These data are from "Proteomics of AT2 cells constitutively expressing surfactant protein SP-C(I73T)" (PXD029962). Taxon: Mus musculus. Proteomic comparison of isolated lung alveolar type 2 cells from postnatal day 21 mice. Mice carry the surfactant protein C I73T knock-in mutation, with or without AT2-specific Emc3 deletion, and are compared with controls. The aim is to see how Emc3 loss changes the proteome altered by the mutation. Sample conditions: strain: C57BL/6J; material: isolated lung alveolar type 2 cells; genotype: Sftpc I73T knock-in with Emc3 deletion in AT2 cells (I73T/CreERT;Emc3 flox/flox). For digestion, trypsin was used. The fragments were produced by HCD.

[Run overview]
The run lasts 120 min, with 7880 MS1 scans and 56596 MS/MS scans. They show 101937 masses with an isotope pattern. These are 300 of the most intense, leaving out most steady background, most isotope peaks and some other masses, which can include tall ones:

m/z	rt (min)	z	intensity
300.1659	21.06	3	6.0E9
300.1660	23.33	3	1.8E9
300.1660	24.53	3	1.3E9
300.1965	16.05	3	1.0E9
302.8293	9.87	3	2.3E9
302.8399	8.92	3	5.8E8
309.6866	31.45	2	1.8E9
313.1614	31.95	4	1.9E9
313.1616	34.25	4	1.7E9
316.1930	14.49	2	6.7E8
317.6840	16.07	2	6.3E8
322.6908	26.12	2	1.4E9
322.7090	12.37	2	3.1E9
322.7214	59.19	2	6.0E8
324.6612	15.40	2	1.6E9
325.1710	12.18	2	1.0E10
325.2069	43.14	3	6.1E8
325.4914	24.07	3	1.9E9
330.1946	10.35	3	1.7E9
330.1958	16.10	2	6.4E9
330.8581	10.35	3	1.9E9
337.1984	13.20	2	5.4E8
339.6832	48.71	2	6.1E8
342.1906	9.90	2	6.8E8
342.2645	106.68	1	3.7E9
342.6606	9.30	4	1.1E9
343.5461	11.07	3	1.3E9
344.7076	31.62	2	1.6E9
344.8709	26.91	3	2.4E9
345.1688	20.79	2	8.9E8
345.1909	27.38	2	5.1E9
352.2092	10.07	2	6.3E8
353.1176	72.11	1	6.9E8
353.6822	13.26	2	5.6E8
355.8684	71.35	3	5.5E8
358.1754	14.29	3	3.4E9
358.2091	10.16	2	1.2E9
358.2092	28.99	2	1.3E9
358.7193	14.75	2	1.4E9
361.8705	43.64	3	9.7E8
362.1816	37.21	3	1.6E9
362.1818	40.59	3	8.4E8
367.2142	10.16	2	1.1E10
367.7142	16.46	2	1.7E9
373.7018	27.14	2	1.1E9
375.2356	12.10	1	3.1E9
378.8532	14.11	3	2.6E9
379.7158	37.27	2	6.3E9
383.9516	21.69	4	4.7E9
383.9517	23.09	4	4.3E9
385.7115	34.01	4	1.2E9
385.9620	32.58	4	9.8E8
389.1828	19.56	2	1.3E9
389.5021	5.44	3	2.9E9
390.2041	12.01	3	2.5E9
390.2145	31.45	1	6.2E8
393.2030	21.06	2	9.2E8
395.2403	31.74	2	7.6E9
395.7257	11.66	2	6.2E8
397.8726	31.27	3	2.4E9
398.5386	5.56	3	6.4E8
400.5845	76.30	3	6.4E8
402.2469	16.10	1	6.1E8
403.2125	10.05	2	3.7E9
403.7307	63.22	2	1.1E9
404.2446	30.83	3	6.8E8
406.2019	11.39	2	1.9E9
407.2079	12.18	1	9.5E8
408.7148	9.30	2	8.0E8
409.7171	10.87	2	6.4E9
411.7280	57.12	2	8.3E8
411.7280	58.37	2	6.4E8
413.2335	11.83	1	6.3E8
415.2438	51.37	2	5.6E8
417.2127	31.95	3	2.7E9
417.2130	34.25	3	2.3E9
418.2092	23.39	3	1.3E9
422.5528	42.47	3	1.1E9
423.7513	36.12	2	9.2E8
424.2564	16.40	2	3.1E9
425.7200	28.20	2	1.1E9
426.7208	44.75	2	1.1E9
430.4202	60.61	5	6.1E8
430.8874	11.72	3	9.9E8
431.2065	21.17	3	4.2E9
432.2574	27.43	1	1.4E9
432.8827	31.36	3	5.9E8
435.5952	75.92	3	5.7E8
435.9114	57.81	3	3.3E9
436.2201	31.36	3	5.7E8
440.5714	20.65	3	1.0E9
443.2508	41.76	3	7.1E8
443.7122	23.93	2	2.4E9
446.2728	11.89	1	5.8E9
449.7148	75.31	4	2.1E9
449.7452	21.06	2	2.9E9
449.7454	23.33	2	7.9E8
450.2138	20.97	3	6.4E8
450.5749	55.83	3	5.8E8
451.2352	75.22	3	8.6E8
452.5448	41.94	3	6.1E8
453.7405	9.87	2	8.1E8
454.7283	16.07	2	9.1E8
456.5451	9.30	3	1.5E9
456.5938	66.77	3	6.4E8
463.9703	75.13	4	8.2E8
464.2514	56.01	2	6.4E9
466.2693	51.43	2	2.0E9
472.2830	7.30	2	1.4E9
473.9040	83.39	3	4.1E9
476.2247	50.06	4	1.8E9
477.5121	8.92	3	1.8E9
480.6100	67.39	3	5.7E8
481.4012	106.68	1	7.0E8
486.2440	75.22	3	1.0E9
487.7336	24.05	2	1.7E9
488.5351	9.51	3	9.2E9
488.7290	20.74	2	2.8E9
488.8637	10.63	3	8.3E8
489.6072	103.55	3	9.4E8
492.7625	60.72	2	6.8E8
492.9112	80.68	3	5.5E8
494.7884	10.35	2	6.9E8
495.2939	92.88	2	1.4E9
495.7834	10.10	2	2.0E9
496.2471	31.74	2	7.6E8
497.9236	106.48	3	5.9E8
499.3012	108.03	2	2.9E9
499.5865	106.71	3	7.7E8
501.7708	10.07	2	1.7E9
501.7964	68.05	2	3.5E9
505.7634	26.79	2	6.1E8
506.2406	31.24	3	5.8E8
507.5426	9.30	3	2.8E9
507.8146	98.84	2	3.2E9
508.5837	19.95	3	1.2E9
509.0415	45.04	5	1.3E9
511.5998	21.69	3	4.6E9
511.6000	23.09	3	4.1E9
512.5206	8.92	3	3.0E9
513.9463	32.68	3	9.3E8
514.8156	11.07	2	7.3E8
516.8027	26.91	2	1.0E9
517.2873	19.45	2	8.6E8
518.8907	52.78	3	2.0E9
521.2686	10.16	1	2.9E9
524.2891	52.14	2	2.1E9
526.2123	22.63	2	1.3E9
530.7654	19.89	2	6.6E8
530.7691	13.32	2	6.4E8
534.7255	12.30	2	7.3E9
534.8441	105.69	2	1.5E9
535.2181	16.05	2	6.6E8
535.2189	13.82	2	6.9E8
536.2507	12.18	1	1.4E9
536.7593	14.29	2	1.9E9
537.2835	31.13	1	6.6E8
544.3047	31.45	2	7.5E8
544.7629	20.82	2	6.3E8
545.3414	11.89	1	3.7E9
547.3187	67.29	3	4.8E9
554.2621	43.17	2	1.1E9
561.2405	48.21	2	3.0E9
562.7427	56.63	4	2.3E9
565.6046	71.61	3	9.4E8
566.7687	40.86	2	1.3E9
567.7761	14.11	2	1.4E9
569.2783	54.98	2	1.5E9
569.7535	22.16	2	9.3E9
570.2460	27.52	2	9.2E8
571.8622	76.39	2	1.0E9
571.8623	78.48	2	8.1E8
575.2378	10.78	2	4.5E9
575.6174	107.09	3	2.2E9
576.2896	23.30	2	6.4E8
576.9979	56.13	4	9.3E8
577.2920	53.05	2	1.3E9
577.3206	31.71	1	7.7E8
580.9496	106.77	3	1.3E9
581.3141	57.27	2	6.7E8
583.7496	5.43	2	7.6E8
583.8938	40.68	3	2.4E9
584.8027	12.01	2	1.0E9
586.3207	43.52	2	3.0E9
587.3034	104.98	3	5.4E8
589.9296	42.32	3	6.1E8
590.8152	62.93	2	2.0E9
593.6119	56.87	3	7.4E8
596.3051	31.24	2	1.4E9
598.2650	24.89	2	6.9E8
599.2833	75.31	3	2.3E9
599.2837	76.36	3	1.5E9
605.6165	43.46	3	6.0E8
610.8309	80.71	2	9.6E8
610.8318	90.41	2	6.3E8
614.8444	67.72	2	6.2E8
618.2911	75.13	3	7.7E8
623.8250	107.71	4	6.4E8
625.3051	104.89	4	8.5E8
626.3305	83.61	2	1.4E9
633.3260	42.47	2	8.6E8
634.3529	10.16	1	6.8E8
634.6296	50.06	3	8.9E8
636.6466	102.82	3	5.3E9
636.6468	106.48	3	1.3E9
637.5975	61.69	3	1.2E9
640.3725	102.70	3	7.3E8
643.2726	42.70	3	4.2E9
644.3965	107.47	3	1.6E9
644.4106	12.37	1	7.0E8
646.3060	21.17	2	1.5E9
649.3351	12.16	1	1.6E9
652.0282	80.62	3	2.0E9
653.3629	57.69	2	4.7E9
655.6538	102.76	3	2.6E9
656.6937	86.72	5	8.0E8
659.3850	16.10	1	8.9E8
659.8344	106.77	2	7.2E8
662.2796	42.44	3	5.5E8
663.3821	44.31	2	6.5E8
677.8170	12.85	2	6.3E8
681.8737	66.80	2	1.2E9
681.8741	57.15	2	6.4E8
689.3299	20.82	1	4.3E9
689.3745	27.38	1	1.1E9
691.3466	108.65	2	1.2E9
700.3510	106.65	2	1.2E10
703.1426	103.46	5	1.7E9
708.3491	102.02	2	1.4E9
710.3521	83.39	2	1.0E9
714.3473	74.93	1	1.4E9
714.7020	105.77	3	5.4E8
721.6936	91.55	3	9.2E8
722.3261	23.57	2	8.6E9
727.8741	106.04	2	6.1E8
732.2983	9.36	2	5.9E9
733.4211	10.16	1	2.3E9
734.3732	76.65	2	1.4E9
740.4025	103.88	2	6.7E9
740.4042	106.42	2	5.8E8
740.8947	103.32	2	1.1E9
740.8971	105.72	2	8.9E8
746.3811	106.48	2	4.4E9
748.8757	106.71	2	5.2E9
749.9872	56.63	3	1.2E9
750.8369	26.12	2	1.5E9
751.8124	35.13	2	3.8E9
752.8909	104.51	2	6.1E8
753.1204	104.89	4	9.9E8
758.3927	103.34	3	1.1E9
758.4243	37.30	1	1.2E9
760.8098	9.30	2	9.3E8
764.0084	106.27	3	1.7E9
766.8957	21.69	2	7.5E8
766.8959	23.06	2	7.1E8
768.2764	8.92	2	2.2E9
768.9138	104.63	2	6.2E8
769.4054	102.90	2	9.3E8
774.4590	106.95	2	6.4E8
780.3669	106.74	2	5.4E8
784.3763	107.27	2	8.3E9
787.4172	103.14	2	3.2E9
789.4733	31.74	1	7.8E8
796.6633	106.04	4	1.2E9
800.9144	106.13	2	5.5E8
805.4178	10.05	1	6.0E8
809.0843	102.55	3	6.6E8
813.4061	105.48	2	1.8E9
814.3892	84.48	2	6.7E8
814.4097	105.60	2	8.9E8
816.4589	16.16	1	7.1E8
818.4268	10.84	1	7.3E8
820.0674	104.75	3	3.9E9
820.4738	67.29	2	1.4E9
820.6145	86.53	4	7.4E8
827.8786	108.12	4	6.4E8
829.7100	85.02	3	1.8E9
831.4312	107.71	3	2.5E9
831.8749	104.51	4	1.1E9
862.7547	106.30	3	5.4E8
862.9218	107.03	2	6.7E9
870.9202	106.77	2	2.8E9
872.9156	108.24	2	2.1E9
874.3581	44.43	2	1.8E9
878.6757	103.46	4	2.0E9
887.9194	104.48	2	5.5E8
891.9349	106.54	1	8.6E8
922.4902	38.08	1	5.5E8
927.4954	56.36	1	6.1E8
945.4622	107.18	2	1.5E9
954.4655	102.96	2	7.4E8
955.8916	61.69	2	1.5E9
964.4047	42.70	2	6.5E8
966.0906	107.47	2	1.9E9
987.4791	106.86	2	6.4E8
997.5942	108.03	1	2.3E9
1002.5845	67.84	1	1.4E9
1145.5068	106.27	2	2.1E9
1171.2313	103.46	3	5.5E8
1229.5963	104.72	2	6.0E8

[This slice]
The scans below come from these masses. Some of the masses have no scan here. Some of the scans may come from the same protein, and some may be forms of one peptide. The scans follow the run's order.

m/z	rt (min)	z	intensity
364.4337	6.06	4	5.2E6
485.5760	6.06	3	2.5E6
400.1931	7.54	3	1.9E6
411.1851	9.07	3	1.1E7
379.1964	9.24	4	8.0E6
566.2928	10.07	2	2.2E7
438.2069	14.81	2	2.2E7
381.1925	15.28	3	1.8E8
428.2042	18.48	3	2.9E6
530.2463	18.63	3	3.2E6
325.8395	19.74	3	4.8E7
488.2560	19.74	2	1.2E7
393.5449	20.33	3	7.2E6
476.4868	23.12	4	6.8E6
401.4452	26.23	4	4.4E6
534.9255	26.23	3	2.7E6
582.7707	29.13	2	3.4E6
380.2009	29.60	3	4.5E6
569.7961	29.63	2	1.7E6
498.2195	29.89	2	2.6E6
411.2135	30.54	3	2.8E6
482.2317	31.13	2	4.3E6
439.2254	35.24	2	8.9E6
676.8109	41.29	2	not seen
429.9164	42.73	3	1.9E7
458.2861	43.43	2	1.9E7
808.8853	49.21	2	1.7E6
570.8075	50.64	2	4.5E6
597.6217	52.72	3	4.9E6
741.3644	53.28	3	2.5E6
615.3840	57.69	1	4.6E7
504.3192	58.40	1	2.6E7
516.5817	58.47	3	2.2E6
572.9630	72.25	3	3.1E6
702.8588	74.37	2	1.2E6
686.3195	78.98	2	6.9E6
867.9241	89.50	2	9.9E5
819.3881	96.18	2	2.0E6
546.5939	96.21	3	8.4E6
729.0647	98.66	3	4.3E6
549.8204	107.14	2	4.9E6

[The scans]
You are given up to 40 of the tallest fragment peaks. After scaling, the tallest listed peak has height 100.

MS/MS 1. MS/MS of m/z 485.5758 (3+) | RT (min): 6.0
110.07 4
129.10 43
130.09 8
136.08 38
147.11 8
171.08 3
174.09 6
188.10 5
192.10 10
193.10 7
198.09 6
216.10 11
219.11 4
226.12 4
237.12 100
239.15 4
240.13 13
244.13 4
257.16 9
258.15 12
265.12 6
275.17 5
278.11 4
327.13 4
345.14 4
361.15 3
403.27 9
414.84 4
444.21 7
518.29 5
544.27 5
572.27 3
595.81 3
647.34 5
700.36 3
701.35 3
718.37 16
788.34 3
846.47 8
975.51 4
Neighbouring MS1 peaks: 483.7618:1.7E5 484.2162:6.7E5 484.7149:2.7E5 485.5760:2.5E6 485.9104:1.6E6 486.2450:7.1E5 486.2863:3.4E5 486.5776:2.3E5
Identified fragments: 147.11: y1+ +K, 275.17: y2+ +Q, 403.27: y3+ +K, 518.29: y4+ +D, 647.34: y5+ +E, 718.37: y6+ +A, 846.47: y7+ +K, 975.51: y8+ +E, 595.81: y10++ +NT, 265.12: b2+ +TY, 129.10: y1-H2O+, 130.09: y1-NH3+, 257.16: y2-H2O+, 258.15: y2-NH3+, 700.36: y6-H2O+, 701.35: y6-NH3+, 361.15: b3-H2O+, 237.12: a2+, 188.10: int NT-CO, 198.09: int NT-H2O, 216.10: int NT, 244.13: int DK, 278.11: int YN, 327.13: int NTE-H2O, 345.14: int NTE, 444.21: int KAED, 136.08: immonium Y
Top hit: TYNTEKAEDKQK (0.99)
Source protein: Transmembrane 9 superfamily member 2 (Tm9sf2, P58021)

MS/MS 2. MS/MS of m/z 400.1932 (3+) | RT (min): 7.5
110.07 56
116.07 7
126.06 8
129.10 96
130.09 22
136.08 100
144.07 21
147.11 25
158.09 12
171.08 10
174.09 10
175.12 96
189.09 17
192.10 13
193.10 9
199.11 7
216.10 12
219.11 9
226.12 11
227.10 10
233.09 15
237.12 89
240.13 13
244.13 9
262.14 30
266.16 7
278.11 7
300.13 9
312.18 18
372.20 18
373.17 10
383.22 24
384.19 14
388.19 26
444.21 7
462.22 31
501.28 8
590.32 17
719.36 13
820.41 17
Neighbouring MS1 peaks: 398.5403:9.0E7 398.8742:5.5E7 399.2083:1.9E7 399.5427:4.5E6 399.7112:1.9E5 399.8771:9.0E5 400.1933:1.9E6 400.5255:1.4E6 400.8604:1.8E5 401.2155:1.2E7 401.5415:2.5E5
Relative to scan 1, the neutral mass is about 256.15 Da lighter. The peaks in common include that scan's y1+. Moved by the same mass: scan 1's y4+ to 262.14 (y2+ here), y6+ to 462.22 (y4+ here), y7+ to 590.32 (y5+ here), y8+ to 719.36 (y6+ here).
Identified fragments: 147.11: y1+ +K, 262.14: y2+ +D, 462.22: y4+ +AE, 590.32: y5+ +K, 719.36: y6+ +E, 820.41: y7+ +T, 129.10: y1-H2O+, 130.09: y1-NH3+, 244.13: y2-H2O+, 373.17: y3-H2O+, 444.21: y4-H2O+, 237.12: a2+, 136.08: immonium Y
Top hit: TYNTEKAEDK (0.99)
Source protein: Transmembrane 9 superfamily member 2 (Tm9sf2, P58021)

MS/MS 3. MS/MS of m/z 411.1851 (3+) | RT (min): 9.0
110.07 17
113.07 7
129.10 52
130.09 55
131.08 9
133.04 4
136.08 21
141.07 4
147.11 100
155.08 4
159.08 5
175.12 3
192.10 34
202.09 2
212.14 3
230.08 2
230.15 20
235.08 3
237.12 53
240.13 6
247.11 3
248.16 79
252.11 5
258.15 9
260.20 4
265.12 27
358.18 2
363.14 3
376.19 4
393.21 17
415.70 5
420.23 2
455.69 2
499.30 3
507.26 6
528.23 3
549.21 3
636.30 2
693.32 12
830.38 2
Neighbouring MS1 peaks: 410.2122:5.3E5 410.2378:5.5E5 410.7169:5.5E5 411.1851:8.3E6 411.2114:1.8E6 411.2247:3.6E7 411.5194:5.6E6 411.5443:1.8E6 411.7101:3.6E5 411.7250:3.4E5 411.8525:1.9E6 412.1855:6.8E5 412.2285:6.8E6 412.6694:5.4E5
Identified fragments: 147.11: y1+ +K, 260.20: y2+ +L, 420.23: y3+ +C[+57.0215], 507.26: y4+ +S, 636.30: y5+ +E, 693.32: y6+ +G, 830.38: y7+ +H, 415.70: y7++, 159.08: b2+ +GT, 129.10: y1-H2O+, 130.09: y1-NH3+, 528.23: y9-H2O++, 141.07: b2-H2O+, 131.08: a2+, 110.07: immonium H, 133.04: immonium C(cam)
Top hit: GTENHGESC[+57.0215]LK (0.99)
Source protein: Leucine-rich repeat flightless-interacting protein 1 (Lrrfip1, Q3UZ39)

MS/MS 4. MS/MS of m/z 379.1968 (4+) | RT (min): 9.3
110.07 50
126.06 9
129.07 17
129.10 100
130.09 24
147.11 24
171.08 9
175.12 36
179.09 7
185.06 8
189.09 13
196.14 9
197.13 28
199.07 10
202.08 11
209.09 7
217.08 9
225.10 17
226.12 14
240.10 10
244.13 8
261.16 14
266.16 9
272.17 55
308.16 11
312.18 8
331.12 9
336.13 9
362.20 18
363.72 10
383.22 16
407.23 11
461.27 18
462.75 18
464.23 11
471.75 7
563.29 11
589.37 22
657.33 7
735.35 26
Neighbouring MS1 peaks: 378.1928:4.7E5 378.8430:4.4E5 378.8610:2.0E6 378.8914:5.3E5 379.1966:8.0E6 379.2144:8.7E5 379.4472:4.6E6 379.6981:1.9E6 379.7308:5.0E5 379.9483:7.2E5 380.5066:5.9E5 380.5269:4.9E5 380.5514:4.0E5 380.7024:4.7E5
Identified fragments: 147.11: y1+ +K, 261.16: y2+ +N, 362.20: y3+ +T, 461.27: y4+ +V, 589.37: y5+ +K, 197.13: y5+++, 363.72: y6++ +H, 407.23: y7++ +S, 471.75: y8++ +E, 202.08: b2+ +NS, 331.12: b3+ +E, 129.10: y1-H2O+, 130.09: y1-NH3+, 244.13: y2-NH3+, 462.75: y8-H2O++, 185.06: b2-NH3+, 110.07: immonium H
Top hit: NSEQIESHKVTNK (0.99)
Source protein: Leucine-rich repeat flightless-interacting protein 1 (Lrrfip1, Q3UZ39)

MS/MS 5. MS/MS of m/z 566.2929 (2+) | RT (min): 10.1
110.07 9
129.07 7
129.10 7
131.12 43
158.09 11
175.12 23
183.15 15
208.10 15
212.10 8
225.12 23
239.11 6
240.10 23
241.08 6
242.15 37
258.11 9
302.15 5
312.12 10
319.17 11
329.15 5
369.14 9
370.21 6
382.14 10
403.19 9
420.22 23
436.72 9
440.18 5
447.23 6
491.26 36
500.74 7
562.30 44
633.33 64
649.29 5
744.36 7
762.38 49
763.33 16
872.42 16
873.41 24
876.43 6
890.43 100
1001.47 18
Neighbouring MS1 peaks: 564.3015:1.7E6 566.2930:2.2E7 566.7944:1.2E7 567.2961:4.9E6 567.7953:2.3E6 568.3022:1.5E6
Identified fragments: 175.12: y1+ +R, 319.17: y3+ +GS, 420.22: y4+ +T, 491.26: y5+ +A, 562.30: y6+ +A, 633.33: y7+ +A, 762.38: y8+ +E, 890.43: y9+ +Q, 242.15: b2+ +LQ, 370.21: b3+ +Q, 158.09: y1-NH3+, 302.15: y3-NH3+, 403.19: y4-NH3+, 744.36: y8-H2O+, 872.42: y9-H2O+, 873.41: y9-NH3+, 436.72: y9-H2O++, 1001.47: y10-NH3+, 500.74: y10-H2O++, 225.12: b2-NH3+, 240.10: int QE-H2O, 258.11: int QE, 329.15: int QEA
Top hit: LQQEAAATGSR (0.99)
Source protein: Adenylosuccinate synthetase isozyme 1 (Adss1, P28650)

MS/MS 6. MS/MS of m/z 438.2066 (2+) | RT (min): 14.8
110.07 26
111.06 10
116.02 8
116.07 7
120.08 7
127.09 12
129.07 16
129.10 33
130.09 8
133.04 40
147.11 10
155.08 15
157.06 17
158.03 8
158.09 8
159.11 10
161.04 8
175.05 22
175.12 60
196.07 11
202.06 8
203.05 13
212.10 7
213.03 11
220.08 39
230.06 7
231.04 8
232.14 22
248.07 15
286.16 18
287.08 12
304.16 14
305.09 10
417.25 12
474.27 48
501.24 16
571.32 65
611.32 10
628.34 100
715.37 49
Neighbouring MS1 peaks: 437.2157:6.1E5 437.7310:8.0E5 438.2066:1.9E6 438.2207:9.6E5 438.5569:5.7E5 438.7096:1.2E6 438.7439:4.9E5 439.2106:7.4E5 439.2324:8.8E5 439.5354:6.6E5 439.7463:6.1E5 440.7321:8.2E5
Identified fragments: 175.12: y1+ +R, 304.16: y2+ +E, 417.25: y3+ +L, 474.27: y4+ +G, 571.32: y5+ +P, 286.16: y5++, 628.34: y6+ +G, 715.37: y7+ +S, 248.07: b2+ +C[+57.0215]S, 305.09: b3+ +G, 158.09: y1-NH3+, 611.32: y6-NH3+, 230.06: b2-H2O+, 287.08: b3-H2O+, 133.04: a1+, 220.08: a2+, 127.09: int GP-CO, 155.08: int GP, 212.10: int GPG
Top hit: C[+57.0215]SGPGLER (0.99)
Source protein: Filamin-A (Flna, Q8BTM8)

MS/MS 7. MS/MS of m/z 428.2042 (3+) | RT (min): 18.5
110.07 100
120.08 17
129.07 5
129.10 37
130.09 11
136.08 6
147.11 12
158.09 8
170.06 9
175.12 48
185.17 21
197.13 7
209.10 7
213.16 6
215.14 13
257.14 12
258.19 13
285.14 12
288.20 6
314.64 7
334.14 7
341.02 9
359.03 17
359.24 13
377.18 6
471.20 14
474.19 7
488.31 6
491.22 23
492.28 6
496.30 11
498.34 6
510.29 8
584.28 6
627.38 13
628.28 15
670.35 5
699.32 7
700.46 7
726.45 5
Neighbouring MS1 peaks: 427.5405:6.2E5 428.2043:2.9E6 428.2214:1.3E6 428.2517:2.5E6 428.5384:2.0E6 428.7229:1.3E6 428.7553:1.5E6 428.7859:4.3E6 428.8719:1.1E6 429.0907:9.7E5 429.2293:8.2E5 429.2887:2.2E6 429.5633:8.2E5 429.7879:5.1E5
Identified fragments: 175.12: y1+ +R, 377.18: y3+ +SD, 491.22: y4+ +N, 628.28: y5+ +H, 314.64: y5++, 699.32: y6+ +A, 285.14: b2+ +HF, 471.20: b4+ +AD, 584.28: b5+ +L, 158.09: y1-NH3+, 474.19: y4-NH3+, 257.14: a2+, 209.10: int AH, 334.14: int FAD, 110.07: immonium H, 120.08: immonium F
Top hit: HFADLAHNSDR (0.99)
Source protein: C-X-C motif chemokine 15 (Cxcl15, Q9WVL7)

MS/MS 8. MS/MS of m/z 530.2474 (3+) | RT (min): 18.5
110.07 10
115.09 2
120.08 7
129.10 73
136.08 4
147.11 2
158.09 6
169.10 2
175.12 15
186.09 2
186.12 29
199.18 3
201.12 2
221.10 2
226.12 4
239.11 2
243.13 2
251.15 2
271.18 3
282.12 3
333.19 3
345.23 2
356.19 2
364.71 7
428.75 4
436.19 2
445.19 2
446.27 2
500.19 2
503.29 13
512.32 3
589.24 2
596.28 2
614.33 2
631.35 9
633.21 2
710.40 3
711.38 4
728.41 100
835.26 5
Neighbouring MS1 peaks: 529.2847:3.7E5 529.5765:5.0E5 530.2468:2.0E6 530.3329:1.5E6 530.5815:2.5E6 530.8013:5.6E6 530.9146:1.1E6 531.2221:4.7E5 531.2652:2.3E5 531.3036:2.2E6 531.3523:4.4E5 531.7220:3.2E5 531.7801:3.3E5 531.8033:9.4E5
Identified fragments: 175.12: y1+ +R, 631.35: y5+, 728.41: y6+ +P, 364.71: y6++, 428.75: y7++ +K, 158.09: y1-NH3+, 614.33: y5-NH3+, 711.38: y6-NH3+, 356.19: y6-NH3++, 186.12: int GK, 120.08: immonium F
Top hit: EEC[+57.0215]C[+57.0215]PGKPLN[-17.0265]VFR (0.35); else none of these (0.65)
Source protein: Leucine--tRNA ligase, cytoplasmic (Lars1, Q8BMJ2), if the peptide is right

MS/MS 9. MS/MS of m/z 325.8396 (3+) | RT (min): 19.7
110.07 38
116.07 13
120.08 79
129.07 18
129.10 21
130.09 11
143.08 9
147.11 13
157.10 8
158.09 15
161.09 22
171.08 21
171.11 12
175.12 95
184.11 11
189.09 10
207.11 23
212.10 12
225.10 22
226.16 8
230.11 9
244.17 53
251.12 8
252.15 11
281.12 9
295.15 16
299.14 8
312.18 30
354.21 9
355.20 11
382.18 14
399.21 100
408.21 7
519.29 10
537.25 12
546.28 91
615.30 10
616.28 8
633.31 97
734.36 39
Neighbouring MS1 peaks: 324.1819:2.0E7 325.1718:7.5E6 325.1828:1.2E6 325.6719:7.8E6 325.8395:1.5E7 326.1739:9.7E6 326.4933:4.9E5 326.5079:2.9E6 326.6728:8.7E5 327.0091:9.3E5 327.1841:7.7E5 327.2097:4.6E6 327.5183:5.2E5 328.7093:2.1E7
Identified fragments: 175.12: y1+ +R, 312.18: y2+ +H, 399.21: y3+ +S, 546.28: y4+ +F, 633.31: y5+ +S, 734.36: y6+ +T, 171.11: b2+ +IG, 158.09: y1-NH3+, 295.15: y2-NH3+, 382.18: y3-NH3+, 615.30: y5-H2O+, 616.28: y5-NH3+, 129.07: int GA, 161.09: int TS-CO, 171.08: int TS-H2O, 189.09: int TS, 212.10: int GAT-H2O, 225.10: int SH, 230.11: int GAT, 110.07: immonium H, 120.08: immonium F
Top hit: IGATSFSHR (0.99)
Source protein: LIM domain only 7 (Lmo7, F6VG99)

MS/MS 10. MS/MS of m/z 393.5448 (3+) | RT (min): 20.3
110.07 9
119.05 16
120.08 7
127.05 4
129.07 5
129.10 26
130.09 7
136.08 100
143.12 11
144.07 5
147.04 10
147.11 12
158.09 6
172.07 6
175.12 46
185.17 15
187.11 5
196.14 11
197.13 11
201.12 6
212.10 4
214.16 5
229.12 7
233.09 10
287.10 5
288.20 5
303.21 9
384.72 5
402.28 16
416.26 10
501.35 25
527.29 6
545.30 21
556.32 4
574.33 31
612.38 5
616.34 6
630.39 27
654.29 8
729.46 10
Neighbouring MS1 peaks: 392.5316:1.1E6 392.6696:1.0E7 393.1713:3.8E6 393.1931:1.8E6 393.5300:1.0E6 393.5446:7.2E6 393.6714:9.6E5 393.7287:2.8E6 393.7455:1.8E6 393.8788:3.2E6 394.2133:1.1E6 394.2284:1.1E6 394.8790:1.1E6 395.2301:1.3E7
Identified fragments: 175.12: y1+ +R, 303.21: y2+ +K, 402.28: y3+ +V, 501.35: y4+ +V, 630.39: y5+ +E, 729.46: y6+ +V, 158.09: y1-NH3+, 612.38: y5-H2O+, 172.07: int NG, 201.12: int VE-CO, 229.12: int VE, 287.10: int NGD, 136.08: immonium Y
Top hit: YNGDVEVVKR (0.99)
Source protein: LIM domain only 7 (Lmo7, F6VG99)

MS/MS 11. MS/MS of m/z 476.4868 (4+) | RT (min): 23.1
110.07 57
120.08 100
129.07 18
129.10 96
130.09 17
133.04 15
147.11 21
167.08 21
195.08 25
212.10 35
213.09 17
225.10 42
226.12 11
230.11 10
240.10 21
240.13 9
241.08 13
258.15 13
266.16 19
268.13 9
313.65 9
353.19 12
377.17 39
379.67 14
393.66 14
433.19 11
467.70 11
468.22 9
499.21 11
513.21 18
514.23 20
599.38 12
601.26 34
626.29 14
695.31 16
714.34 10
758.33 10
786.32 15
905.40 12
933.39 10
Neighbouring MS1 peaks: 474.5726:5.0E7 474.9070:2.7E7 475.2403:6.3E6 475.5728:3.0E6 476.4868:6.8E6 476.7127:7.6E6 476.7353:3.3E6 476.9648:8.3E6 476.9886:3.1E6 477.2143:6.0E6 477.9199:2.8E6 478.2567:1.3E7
Identified fragments: 147.11: y1+ +K, 230.11: b3+ +ATG, 129.10: y1-H2O+, 130.09: y1-NH3+, 258.15: y2-H2O+, 212.10: b3-H2O+, 110.07: immonium H, 120.08: immonium F
Top hit: ATGPKPDSSHFISGSASEK (0.60); else none of these (0.40)
Source protein: LIM domain only 7 (Lmo7, F6VG99), if the peptide is right

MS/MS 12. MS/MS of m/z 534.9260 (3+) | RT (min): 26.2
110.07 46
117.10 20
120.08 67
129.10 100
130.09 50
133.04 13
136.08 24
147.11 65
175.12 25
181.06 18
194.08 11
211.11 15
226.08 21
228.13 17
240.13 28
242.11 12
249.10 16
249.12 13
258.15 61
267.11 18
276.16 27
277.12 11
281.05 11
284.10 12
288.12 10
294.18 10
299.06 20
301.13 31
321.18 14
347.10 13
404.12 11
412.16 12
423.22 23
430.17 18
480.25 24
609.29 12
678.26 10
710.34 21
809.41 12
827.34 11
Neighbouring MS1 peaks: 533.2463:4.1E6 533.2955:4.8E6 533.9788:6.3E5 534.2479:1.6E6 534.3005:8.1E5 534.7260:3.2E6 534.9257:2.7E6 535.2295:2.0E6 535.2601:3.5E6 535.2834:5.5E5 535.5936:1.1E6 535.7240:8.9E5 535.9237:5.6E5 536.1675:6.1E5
Identified fragments: 147.11: y1+ +K, 276.16: y2+ +E, 423.22: y3+ +F, 480.25: y4+ +G, 609.29: y5+ +E, 710.34: y6+ +T, 809.41: y7+ +V, 228.13: b2+ +VQ, 129.10: y1-H2O+, 130.09: y1-NH3+, 258.15: y2-H2O+, 211.11: b2-NH3+, 249.10: int HE-H2O, 249.12: int FE-CO, 267.11: int HE, 277.12: int FE, 288.12: int TEG, 301.13: int YH, 412.16: int YHE-H2O, 430.17: int YHE, 110.07: immonium H, 120.08: immonium F, 136.08: immonium Y
Top hit: VQYHEHVTEGFEK (0.99)
Source protein: a variant or close relative of Prostaglandin reductase 1 (Ptgr1, Q91YR9)

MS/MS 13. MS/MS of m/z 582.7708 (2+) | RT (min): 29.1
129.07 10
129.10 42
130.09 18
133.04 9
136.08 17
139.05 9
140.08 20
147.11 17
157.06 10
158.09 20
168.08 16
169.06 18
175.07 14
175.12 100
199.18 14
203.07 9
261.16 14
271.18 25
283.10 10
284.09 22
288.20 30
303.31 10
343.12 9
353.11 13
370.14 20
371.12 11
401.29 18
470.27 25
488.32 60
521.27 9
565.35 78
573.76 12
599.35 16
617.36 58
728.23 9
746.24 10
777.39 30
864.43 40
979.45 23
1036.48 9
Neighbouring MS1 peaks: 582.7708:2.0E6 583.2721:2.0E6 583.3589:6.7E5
Identified fragments: 175.12: y1+ +R, 288.20: y2+ +I, 401.29: y3+ +I, 488.32: y4+ +S, 617.36: y5+ +E, 777.39: y6+ +C[+57.0215], 864.43: y7+ +S, 979.45: y8+ +D, 1036.48: y9+ +G, 271.18: y2-NH3+, 599.35: y5-H2O+, 168.08: b2-H2O+, 169.06: b2-NH3+, 283.10: b3-H2O+, 284.09: b3-NH3+, 370.14: b4-H2O+, 371.12: b4-NH3+, 746.24: b7-H2O+, 158.09: a2+, 573.76: p-H2O++, 175.07: int DS-CO, 203.07: int DS, 133.04: immonium C(cam)
Top hit: QGDSC[+57.0215]ESIIR (0.99)
Source protein: Leucine--tRNA ligase, cytoplasmic (Lars1, Q8BMJ2)

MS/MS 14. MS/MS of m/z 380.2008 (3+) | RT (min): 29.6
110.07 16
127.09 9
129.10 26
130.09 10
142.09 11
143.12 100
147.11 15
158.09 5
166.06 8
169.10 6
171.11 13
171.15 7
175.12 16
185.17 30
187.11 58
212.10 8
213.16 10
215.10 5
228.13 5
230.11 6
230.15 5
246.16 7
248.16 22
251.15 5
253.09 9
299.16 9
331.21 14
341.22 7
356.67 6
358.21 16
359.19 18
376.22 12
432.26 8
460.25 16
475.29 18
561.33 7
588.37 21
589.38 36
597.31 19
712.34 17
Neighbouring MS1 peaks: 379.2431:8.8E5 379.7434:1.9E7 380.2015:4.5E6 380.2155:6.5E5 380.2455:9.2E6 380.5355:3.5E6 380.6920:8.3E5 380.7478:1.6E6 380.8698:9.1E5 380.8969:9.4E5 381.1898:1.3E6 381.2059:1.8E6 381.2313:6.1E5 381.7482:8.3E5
Identified fragments: 175.12: y1+ +R, 331.21: y3+ +GV, 460.25: y4+ +E, 597.31: y5+ +H, 299.16: y5++, 712.34: y6+ +D, 356.67: y6++, 215.10: b2+ +DV, 158.09: y1-NH3+, 187.11: a2+, 110.07: immonium H
Top hit: DVLVDHEGVR (0.99)
Source protein: Queuosine 5'-phosphate N-glycosylase/hydrolase (QNG1, G3X8U3)

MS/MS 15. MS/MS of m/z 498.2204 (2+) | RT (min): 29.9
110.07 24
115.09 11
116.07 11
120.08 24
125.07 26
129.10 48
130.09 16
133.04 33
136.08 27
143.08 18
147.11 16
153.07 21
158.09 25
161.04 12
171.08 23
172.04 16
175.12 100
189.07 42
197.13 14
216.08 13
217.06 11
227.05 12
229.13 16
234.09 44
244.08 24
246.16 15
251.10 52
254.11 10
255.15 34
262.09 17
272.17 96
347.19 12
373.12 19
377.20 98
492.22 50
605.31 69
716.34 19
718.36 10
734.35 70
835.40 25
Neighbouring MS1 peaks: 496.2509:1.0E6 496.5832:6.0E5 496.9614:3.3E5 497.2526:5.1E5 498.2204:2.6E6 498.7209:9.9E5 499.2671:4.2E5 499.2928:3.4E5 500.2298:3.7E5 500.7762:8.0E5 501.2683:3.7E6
Identified fragments: 175.12: y1+ +R, 246.16: y2+ +A, 377.20: y3+ +M, 492.22: y4+ +D, 605.31: y5+ +L, 734.35: y6+ +E, 835.40: y7+ +T, 262.09: b2+ +C[+57.0215]T, 158.09: y1-NH3+, 229.13: y2-NH3+, 716.34: y6-H2O+, 244.08: b2-H2O+, 373.12: b3-H2O+, 133.04: a1+, 234.09: a2+
Top hit: C[+57.0215]TELDMAR (0.99)
Source protein: Integrin alpha-9 (Itga9, B8JK39)

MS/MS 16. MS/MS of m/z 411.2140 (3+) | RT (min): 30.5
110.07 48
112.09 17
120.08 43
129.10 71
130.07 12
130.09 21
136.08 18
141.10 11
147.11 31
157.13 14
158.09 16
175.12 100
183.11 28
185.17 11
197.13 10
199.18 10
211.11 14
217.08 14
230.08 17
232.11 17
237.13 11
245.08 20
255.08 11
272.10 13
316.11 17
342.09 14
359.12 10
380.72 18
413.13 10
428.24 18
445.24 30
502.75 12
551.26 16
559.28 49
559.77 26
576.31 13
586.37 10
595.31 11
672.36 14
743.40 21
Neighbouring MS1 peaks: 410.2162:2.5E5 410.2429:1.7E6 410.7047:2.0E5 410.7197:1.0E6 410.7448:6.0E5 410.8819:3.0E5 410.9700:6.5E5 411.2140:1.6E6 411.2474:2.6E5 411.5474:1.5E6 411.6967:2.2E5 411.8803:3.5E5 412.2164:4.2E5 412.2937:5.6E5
Identified fragments: 175.12: y1+ +R, 576.31: y4+ +MNR, 380.72: y6++ +AI, 445.24: y7++ +E, 502.75: y8++ +D, 559.77: y9++ +N, 158.09: y1-NH3+, 428.24: y3-NH3+, 559.28: y4-NH3+, 672.36: y5-NH3+, 743.40: y6-NH3+, 551.26: y9-NH3++, 211.11: b2-NH3+, 217.08: int DE-CO, 230.08: int ND, 245.08: int DE, 316.11: int DEA, 359.12: int NDE, 112.09: immonium R-NH3
Top hit: LNDEAIMNRR (0.99)
Source protein: Integrin alpha-9 (Itga9, B8JK39)

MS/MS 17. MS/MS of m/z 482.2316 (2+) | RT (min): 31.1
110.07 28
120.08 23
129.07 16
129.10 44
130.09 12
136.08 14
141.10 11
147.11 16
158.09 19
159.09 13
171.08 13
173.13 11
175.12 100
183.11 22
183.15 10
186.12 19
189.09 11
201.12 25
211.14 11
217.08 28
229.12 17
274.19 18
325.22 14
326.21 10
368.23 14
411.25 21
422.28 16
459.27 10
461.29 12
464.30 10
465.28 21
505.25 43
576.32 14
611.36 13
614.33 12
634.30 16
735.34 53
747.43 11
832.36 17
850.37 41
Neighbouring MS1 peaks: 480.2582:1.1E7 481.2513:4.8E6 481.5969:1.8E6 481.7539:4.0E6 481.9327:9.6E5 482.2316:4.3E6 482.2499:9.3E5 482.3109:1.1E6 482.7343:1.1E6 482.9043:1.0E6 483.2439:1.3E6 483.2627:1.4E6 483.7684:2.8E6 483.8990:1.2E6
Identified fragments: 175.12: y1+ +R, 505.25: y4+ +SGW, 634.30: y5+ +E, 735.34: y6+ +T, 850.37: y7+ +D, 229.12: b2+ +ID, 158.09: y1-NH3+, 832.36: y7-H2O+, 201.12: a2+, 189.09: int DT-CO, 217.08: int DT, 159.09: immonium W
Top hit: IDTESGWR (0.99)
Source protein: Microtubule-actin cross-linking factor 1, isoforms 1/2/3/4 (Macf1, Q9QXZ0)

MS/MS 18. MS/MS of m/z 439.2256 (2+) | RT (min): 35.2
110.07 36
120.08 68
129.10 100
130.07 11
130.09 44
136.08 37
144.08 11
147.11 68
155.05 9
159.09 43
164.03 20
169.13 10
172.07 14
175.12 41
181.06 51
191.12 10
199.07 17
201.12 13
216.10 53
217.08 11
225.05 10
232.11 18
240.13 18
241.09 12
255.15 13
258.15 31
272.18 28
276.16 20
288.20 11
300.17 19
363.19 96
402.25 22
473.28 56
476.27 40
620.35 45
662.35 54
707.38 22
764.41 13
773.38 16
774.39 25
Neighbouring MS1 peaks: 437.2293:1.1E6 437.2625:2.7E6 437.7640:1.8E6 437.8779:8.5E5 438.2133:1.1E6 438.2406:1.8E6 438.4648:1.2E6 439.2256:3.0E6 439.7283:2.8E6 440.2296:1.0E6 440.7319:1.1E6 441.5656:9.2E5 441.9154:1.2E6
Identified fragments: 147.11: y1+ +K, 276.16: y2+ +E, 363.19: y3+ +S, 476.27: y4+ +L, 662.35: y5+ +W, 216.10: b2+ +SQ, 129.10: y1-H2O+, 130.09: y1-NH3+, 258.15: y2-H2O+, 773.38: y6-NH3+, 199.07: b2-NH3+, 159.09: immonium W
Top hit: SQWLSEK (0.99)
Source protein: Glutathione S-transferase Mu 2 (Gstm2, P15626) (or a close relative)

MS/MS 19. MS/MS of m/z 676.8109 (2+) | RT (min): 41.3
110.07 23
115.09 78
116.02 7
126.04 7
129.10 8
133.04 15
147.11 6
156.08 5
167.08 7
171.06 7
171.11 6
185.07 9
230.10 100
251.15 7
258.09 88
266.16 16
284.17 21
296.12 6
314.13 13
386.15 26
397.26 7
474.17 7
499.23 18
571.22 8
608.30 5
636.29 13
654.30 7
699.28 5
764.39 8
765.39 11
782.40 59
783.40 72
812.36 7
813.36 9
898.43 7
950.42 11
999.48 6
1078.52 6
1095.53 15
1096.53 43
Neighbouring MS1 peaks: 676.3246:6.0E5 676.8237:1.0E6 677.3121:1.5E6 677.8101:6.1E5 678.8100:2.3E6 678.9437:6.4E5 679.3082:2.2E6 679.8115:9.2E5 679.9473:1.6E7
Identified fragments: 147.11: y1+ +K, 284.17: y2+ +H, 397.26: y3+ +L, 782.40: y6+ +PC[+57.0215]Q, 1095.53: y9+ +PTD, 258.09: b2+ +PC[+57.0215], 571.22: b5+ +PTD, 129.10: y1-H2O+, 266.16: y2-H2O+, 230.10: a2+, 251.15: int LH, 296.12: int PTD-H2O, 314.13: int PTD, 386.15: int PC[+57.0215]Q, 474.17: int C[+57.0215]PTD, 499.23: int PC[+57.0215]QL, 636.29: int PC[+57.0215]QLH, 699.28: int PTDPC[+57.0215]Q, 110.07: immonium H, 133.04: immonium C(cam)
Top hit: PC[+57.0215]PTDPC[+57.0215]QLHK (0.99)
Source protein: NPC intracellular cholesterol transporter 2 (Npc2, Q9Z0J0)

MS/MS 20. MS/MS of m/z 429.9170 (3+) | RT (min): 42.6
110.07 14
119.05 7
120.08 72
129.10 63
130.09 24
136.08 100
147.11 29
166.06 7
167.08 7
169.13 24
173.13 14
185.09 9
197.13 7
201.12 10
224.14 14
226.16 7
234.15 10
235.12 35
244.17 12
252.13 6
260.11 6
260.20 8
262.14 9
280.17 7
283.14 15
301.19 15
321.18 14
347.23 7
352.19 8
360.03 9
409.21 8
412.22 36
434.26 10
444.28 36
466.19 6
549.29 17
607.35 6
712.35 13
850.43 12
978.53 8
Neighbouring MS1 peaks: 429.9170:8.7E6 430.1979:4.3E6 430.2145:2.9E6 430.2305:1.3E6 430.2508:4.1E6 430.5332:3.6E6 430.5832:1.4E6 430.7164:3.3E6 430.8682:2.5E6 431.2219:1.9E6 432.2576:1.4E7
Identified fragments: 147.11: y1+ +K, 260.20: y2+ +I, 347.23: y3+ +S, 444.28: y4+ +P, 607.35: y5+ +Y, 850.43: y7+ +NE, 978.53: y8+ +K, 129.10: y1-H2O+, 130.09: y1-NH3+, 136.08: immonium Y
Top hit: LPVKNEYPSIK (0.99)
Source protein: NPC intracellular cholesterol transporter 2 (Npc2, Q9Z0J0)

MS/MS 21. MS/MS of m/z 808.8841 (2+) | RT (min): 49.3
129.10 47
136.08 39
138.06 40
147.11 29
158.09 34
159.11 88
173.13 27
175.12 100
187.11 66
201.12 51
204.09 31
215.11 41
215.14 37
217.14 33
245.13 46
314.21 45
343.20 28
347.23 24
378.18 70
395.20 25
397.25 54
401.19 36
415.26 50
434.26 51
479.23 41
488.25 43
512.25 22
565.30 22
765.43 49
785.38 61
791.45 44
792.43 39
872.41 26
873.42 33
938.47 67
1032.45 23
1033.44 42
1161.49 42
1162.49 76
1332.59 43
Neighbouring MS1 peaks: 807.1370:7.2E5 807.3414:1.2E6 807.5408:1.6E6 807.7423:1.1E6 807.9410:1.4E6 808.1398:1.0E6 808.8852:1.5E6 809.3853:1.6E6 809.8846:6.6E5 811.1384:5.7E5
Identified fragments: 175.12: y1+ +R, 488.25: y4+ +SPE, 785.38: y7+ +PAE, 872.41: y8+ +S, 1032.45: y9+ +C[+57.0215], 1161.49: y10+ +E, 187.11: b2+ +SV, 343.20: b4+ +VG, 158.09: y1-NH3+, 159.11: a2+
Top hit: SVVGIEC[+57.0215]SPAESPER (0.99)
Source protein: Microtubule-actin cross-linking factor 1, isoforms 1/2/3/4 (Macf1, Q9QXZ0)

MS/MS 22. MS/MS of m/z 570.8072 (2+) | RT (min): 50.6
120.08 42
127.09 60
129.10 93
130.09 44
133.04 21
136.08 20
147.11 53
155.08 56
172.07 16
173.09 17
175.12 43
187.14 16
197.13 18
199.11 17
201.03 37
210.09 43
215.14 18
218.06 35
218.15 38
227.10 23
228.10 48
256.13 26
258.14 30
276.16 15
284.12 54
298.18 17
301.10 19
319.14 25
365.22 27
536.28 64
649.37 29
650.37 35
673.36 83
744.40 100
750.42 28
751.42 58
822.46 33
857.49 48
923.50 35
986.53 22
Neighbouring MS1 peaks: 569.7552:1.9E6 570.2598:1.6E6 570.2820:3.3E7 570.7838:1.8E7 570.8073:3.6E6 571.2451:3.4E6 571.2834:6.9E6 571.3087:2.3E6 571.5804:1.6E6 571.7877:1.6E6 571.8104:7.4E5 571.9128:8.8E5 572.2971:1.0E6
Identified fragments: 175.12: y1+ +R, 673.36: y6+, 744.40: y7+ +A, 857.49: y8+ +L, 986.53: y9+ +E, 155.08: b2+ +GP, 284.12: b3+ +E, 127.09: a2+, 256.13: a3+
Top hit: GPELAGLQAER (0.99)
Source protein: Epidermal growth factor receptor kinase substrate 8-like protein 1 (Eps8l1, Q8R5F8)
Probable second peptide in the scan: GC[+57.0215]TATLGNFAK [z=2] - 147.11: y1+, 218.06: b2+, 218.15: y2+, 365.22: y3+, 536.28: y5+, 649.37: y6+, 750.42: y7+

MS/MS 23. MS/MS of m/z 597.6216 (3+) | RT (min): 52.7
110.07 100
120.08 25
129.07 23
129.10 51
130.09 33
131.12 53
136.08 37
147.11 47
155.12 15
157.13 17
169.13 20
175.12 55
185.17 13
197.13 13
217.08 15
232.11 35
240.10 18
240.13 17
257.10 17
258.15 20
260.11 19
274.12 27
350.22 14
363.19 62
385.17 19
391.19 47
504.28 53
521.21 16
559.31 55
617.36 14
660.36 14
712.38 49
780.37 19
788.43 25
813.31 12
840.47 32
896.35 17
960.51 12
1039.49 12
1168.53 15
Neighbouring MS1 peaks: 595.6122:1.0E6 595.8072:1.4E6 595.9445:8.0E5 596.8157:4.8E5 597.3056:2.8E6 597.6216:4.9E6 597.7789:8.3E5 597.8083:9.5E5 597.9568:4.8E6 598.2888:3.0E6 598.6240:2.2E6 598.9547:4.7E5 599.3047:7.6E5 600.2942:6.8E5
Identified fragments: 175.12: y1+ +R, 391.19: y3+ +SE, 504.28: y4+ +L, 617.36: y5+ +L, 788.43: y7+ +GN, 960.51: y9+ +TA, 240.10: b2-H2O+, 521.21: b5-H2O+, 813.31: b7-H2O+, 110.07: immonium H, 136.08: immonium Y
Top hit: EQGSHYETAGNLLSER (0.90)
Source protein: Microtubule-actin cross-linking factor 1, isoforms 1/2/3/4 (Macf1, Q9QXZ0)

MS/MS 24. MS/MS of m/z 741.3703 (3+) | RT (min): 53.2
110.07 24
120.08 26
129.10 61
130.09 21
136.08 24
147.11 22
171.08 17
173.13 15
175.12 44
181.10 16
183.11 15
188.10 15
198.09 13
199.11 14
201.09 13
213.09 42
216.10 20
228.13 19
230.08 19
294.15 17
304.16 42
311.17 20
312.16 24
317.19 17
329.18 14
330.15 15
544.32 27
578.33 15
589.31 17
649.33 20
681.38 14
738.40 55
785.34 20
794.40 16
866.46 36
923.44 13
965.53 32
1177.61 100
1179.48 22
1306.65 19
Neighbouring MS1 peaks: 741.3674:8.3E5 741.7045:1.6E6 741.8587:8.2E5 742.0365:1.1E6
Identified fragments: 175.12: y1+ +R, 317.19: y3+ +AA, 544.32: y5+ +QV, 681.38: y6+ +H, 738.40: y7+ +G, 866.46: y8+ +Q, 965.53: y9+ +V, 1177.61: y11+ +PD, 589.31: y11++, 1306.65: y12+ +E, 216.10: b2+ +QS, 329.18: b3+ +L, 198.09: b2-H2O+, 311.17: b3-H2O+, 312.16: b3-NH3+, 785.34: b8-H2O+, 188.10: a2+, 213.09: int PD, 228.13: int NL, 230.08: int DN, 110.07: immonium H
Top hit: QSLSSADNLEPDVQGHQVAAR (0.99)
Source protein: Brefeldin A-inhibited guanine nucleotide-exchange protein 2 (Arfgef2, A2A5R2)

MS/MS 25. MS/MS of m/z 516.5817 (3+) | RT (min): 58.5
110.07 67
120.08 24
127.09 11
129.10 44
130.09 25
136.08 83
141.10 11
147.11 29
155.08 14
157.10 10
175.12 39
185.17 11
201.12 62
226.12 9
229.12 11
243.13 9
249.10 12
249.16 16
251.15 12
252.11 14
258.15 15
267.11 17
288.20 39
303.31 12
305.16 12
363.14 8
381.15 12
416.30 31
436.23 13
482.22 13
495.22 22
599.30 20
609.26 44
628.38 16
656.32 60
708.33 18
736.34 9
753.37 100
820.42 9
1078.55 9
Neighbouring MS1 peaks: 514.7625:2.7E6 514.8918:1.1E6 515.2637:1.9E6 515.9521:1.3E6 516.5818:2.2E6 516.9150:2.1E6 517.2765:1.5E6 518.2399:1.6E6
Identified fragments: 175.12: y1+ +R, 436.23: y3+ +NF, 599.30: y4+ +Y, 656.32: y5+ +G, 753.37: y6+ +P, 229.12: b2+ +DL, 495.22: b4+ +EH, 609.26: b5+ +N, 708.33: b6+ +V, 305.16: y2-NH3+, 736.34: y6-NH3+, 201.12: a2+, 127.09: int PG-CO, 155.08: int PG, 243.13: int LE, 249.10: int EH-H2O, 252.11: int HN, 267.11: int EH, 363.14: int EHN-H2O, 381.15: int EHN, 110.07: immonium H, 120.08: immonium F, 136.08: immonium Y
Top hit: DLEHNVSPGYNFR (0.99)
Source protein: P2X purinoceptor (P2rx4, Q9Z257)

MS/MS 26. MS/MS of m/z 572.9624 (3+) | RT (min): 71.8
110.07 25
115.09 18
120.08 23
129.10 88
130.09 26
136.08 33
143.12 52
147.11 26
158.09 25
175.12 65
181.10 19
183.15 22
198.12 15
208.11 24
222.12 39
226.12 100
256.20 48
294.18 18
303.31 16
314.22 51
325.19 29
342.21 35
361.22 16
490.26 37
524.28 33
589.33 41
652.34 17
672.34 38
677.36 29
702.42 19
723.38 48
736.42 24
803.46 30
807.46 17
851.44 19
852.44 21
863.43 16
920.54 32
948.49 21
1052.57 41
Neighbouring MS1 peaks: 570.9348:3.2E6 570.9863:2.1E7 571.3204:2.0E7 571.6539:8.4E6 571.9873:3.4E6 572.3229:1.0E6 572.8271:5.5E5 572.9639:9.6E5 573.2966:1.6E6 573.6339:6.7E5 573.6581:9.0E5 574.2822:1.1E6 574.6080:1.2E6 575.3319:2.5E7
Identified fragments: 175.12: y1+ +R, 524.28: y4+ +SYV, 652.34: y5+ +Q, 723.38: y6+ +A, 851.44: y7+ +Q, 948.49: y8+ +P, 158.09: b2++ +KW, 672.34: b5+ +EDL, 136.08: immonium Y
Top hit: KWEDLPPQAQSYVR (0.99)
Source protein: Adenylosuccinate synthetase isozyme 1 (Adss1, P28650)

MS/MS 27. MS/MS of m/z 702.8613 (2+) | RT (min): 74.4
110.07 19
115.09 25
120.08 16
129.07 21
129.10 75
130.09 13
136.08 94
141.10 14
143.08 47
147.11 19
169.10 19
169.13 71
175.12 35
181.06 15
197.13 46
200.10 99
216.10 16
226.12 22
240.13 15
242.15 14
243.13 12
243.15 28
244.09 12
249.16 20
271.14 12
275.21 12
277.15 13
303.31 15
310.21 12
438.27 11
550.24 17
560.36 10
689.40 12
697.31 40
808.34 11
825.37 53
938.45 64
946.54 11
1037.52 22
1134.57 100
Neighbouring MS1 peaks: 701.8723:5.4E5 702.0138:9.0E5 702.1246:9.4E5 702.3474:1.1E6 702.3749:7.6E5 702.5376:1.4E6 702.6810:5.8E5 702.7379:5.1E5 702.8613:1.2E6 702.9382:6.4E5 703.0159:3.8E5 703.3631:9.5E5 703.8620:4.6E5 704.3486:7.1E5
Identified fragments: 175.12: y1+ +R, 550.24: y4+ +TNC[+57.0215], 697.31: y5+ +F, 825.37: y6+ +Q, 938.45: y7+ +L, 1037.52: y8+ +V, 1134.57: y9+ +P, 143.08: b2+ +AA, 200.10: b3+ +G, 271.14: b4+ +A, 808.34: y6-NH3+, 115.09: a2+, 243.15: a4+, 129.07: int AG, 141.10: int AP-CO, 169.10: int AP, 169.13: int PV-CO, 197.13: int PV, 216.10: int TN, 226.12: int GAP, 242.15: int LQ, 310.21: int PVL, 438.27: int PVLQ, 120.08: immonium F
Top hit: AAGAPVLQFTNC[+57.0215]R (0.99)
Source protein: N-acetylglucosamine-6-phosphate deacetylase (Amdhd2, Q8JZV7)

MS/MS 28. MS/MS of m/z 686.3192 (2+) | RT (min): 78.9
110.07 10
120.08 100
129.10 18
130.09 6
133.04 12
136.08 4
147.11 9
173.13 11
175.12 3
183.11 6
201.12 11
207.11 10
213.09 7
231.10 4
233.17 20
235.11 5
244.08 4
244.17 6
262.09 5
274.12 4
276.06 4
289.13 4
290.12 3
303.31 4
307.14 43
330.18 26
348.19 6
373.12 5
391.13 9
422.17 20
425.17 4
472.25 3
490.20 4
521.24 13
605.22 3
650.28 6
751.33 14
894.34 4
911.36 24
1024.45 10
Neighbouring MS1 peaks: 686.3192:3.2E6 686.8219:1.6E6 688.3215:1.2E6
Identified fragments: 147.11: y1+ +K, 307.14: y2+ +C[+57.0215], 422.17: y3+ +D, 521.24: y4+ +V, 650.28: y5+ +E, 751.33: y6+ +T, 911.36: y7+ +C[+57.0215], 1024.45: y8+ +I, 201.12: b2+ +LS, 348.19: b3+ +F, 129.10: y1-H2O+, 130.09: y1-NH3+, 289.13: y2-H2O+, 290.12: y2-NH3+, 894.34: y7-NH3+, 183.11: b2-H2O+, 330.18: b3-H2O+, 173.13: a2+, 207.11: int SF-CO, 213.09: int TE-H2O, 231.10: int TE, 235.11: int SF, 244.08: int C[+57.0215]T-H2O, 262.09: int C[+57.0215]T, 274.12: int IC[+57.0215], 276.06: int DC[+57.0215], 373.12: int C[+57.0215]TE-H2O, 391.13: int C[+57.0215]TE, 490.20: int C[+57.0215]TEV, 120.08: immonium F, 133.04: immonium C(cam)
Top hit: LSFIC[+57.0215]TEVDC[+57.0215]K (0.99)
Source protein: Fermitin family homolog 2 (Fermt2, Q8CIB5)

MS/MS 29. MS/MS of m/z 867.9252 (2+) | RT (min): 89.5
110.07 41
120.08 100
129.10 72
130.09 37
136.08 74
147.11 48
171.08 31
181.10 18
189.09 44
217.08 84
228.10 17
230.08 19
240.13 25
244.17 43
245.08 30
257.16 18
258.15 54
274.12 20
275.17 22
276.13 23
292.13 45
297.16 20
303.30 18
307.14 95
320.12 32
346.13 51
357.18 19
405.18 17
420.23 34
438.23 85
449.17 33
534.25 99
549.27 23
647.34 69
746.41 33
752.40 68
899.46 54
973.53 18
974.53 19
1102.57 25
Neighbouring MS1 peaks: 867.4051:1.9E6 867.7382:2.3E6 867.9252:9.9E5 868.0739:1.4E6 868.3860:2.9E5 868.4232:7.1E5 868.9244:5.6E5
Identified fragments: 147.11: y1+ +K, 534.25: y5+, 647.34: y6+ +I, 746.41: y7+ +V, 973.53: y9+ +NL, 1102.57: y10+ +E, 129.10: y1-H2O+, 130.09: y1-NH3+, 258.15: y2-H2O+, 228.10: b3-H2O+, 357.18: int LEN, 974.53: y9+ 13C
Top hit: SGTNC[+57.0215]LENLVISNGEK (0.90)
Source protein: Brefeldin A-inhibited guanine nucleotide-exchange protein 2 (Arfgef2, A2A5R2)

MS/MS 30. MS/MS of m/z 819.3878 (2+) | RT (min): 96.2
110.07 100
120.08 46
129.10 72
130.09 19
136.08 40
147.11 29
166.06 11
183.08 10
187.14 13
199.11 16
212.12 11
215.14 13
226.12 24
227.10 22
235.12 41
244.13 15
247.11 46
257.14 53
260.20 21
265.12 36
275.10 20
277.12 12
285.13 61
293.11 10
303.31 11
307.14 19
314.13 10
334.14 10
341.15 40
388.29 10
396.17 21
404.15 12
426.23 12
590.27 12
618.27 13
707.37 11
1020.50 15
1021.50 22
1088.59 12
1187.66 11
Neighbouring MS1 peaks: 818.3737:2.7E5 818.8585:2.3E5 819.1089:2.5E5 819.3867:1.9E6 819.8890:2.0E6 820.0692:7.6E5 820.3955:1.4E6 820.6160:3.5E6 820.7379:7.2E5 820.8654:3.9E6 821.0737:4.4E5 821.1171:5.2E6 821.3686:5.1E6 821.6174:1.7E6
Identified fragments: 147.11: y1+ +K, 260.20: y2+ +L, 707.37: y6+, 1020.50: y9+ +PTD, 285.13: b2+ +HF, 618.27: b5+ +EGF, 129.10: y1-H2O+, 130.09: y1-NH3+, 396.17: b3-H2O+, 257.14: a2+, 590.27: a5+, 314.13: int PTD, 334.14: int FEG, 110.07: immonium H, 120.08: immonium F
Top hit: HFEGFPTDGNFELK (0.90)
Source protein: Prostaglandin reductase 1 (Ptgr1, Q91YR9)

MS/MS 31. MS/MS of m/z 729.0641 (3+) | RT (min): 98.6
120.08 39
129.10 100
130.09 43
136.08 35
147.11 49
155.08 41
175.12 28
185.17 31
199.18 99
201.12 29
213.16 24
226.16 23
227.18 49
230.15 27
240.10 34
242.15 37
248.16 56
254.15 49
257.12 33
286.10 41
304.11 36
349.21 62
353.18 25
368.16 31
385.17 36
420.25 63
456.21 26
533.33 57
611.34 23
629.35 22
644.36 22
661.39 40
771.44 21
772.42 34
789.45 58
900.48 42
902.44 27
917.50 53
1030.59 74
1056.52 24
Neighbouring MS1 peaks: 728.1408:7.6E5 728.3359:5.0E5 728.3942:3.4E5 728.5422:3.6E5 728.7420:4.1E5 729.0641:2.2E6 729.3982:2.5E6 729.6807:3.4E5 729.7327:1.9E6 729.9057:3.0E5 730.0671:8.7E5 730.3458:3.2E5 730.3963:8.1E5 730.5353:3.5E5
Identified fragments: 147.11: y1+ +K, 248.16: y2+ +T, 349.21: y3+ +T, 420.25: y4+ +A, 533.33: y5+ +L, 661.39: y6+ +Q, 789.45: y7+ +Q, 917.50: y8+ +Q, 1030.59: y9+ +L, 227.18: b2+ +LL, 629.35: b6+, 902.44: b9+ +ASD, 1056.52: b11+ +PG, 129.10: y1-H2O+, 130.09: y1-NH3+, 230.15: y2-H2O+, 644.36: y6-NH3+, 771.44: y7-H2O+, 772.42: y7-NH3+, 900.48: y8-NH3+, 611.34: b6-H2O+, 199.18: a2+, 155.08: int PG, 185.17: int VL-CO, 201.12: int LS, 213.16: int VL, 242.15: int LQ, 254.15: int PGV, 257.12: int QQ, 286.10: int SDT-H2O, 304.11: int SDT
Top hit: LLSDTVASDPGVLQQQLATTK (0.99)
Source protein: Microtubule-actin cross-linking factor 1, isoforms 1/2/3/4 (Macf1, Q9QXZ0)

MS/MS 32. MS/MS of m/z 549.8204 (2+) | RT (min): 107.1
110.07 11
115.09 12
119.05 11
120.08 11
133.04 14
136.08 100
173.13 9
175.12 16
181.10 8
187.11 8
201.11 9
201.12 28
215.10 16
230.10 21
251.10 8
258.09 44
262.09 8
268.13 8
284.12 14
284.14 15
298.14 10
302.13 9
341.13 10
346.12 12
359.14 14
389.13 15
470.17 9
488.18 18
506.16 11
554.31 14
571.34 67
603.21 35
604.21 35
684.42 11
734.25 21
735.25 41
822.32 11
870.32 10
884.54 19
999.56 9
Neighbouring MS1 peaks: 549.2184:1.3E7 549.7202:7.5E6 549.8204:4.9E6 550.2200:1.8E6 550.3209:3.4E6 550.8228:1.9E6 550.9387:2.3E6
Identified fragments: 175.12: y1+ +R, 571.34: y4+ +PWI, 684.42: y5+ +I, 884.54: y7+ +SL, 999.56: y8+ +D, 215.10: b2+ +VD, 302.13: b3+ +S, 554.31: y4-NH3+, 284.12: b3-H2O+, 187.11: a2+
Top hit: VDSLIPWIR (0.99)
Source protein: Microtubule-actin cross-linking factor 1, isoforms 1/2/3/4 (Macf1, Q9QXZ0)

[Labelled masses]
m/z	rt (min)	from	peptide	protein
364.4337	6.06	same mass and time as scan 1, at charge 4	TYNTEKAEDKQK	Tm9sf2
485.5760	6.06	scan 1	TYNTEKAEDKQK	Tm9sf2
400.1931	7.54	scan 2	TYNTEKAEDK	Tm9sf2
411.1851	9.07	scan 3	GTENHGESC[+57.0215]LK	Lrrfip1
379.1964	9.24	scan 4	NSEQIESHKVTNK	Lrrfip1
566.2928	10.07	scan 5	LQQEAAATGSR	Adss1
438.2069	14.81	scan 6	C[+57.0215]SGPGLER	Flna
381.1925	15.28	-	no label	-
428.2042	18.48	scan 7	HFADLAHNSDR	Cxcl15
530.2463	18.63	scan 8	EEC[+57.0215]C[+57.0215]PGKPLN[-17.0265]VFR (only a guess)	Lars1, if the peptide is right
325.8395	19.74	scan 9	IGATSFSHR	Lmo7
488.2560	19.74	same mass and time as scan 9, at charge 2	IGATSFSHR	Lmo7
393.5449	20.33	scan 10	YNGDVEVVKR	Lmo7
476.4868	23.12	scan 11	ATGPKPDSSHFISGSASEK (uncertain)	Lmo7, if the peptide is right
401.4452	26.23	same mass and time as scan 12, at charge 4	VQYHEHVTEGFEK	a variant or close relative of Ptgr1
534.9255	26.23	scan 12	VQYHEHVTEGFEK	a variant or close relative of Ptgr1
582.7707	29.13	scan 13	QGDSC[+57.0215]ESIIR	Lars1
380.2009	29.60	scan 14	DVLVDHEGVR	QNG1
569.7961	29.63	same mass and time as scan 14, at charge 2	DVLVDHEGVR	QNG1
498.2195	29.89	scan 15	C[+57.0215]TELDMAR	Itga9
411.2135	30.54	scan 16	LNDEAIMNRR	Itga9
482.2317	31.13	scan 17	IDTESGWR	Macf1
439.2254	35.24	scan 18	SQWLSEK	Gstm2 (or a close relative)
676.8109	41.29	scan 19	PC[+57.0215]PTDPC[+57.0215]QLHK	Npc2
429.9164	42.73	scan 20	LPVKNEYPSIK	Npc2
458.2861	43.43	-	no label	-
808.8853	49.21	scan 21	SVVGIEC[+57.0215]SPAESPER	Macf1
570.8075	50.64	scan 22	GPELAGLQAER	Eps8l1
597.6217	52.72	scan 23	EQGSHYETAGNLLSER	Macf1
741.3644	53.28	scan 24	QSLSSADNLEPDVQGHQVAAR	Arfgef2
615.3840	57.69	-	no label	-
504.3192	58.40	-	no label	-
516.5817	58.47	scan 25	DLEHNVSPGYNFR	P2rx4
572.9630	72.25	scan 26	KWEDLPPQAQSYVR	Adss1
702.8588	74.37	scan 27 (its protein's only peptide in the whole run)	AAGAPVLQFTNC[+57.0215]R	Amdhd2 (rests on one peptide)
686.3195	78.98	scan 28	LSFIC[+57.0215]TEVDC[+57.0215]K	Fermt2
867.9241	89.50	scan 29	SGTNC[+57.0215]LENLVISNGEK	Arfgef2
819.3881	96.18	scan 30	HFEGFPTDGNFELK	Ptgr1
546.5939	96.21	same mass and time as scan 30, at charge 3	HFEGFPTDGNFELK	Ptgr1
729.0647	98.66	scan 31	LLSDTVASDPGVLQQQLATTK	Macf1
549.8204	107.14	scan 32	VDSLIPWIR	Macf1

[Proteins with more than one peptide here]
- Scans 1 and 2: 2 peptides of Transmembrane 9 superfamily member 2 (Tm9sf2, P58021). These scans cover residues 126-137 of its 662 residues.
- Scans 3 and 4: 2 peptides of Leucine-rich repeat flightless-interacting protein 1 (Lrrfip1, Q3UZ39). These scans cover residues 328-340 and 436-446 of its 729 residues.
- Scans 5 and 26: 2 peptides of Adenylosuccinate synthetase isozyme 1 (Adss1, P28650). These scans cover residues 22-32 and 418-431 of its 457 residues.
- Scans 9 and 10: 2 peptides of LIM domain only 7 (Lmo7, F6VG99). These scans cover residues 812-821 and 1372-1380 of its 1604 residues. Scan 11 may belong here too.
- Scans 12 and 30: 2 peptides of Prostaglandin reductase 1 (Ptgr1, Q91YR9) or of its close relatives.
- Scans 15 and 16: 2 peptides of Integrin alpha-9 (Itga9, B8JK39). These scans cover residues 98-105 and 235-244 of its 1036 residues.
- Scans 17, 21, 23, 31 and 32: 5 peptides of Microtubule-actin cross-linking factor 1, isoforms 1/2/3/4 (Macf1, Q9QXZ0). These scans cover residues 323-331, 2070-2084, 2628-2635, 2925-2940 and 3987-4007 of its 7354 residues.
- Scans 19 and 20: 2 peptides of NPC intracellular cholesterol transporter 2 (Npc2, Q9Z0J0). These scans cover residues 41-51 and 113-123 of its 149 residues.
- Scans 24 and 29: 2 peptides of Brefeldin A-inhibited guanine nucleotide-exchange protein 2 (Arfgef2, A2A5R2). These scans cover residues 352-372 and 1453-1468 of its 1792 residues.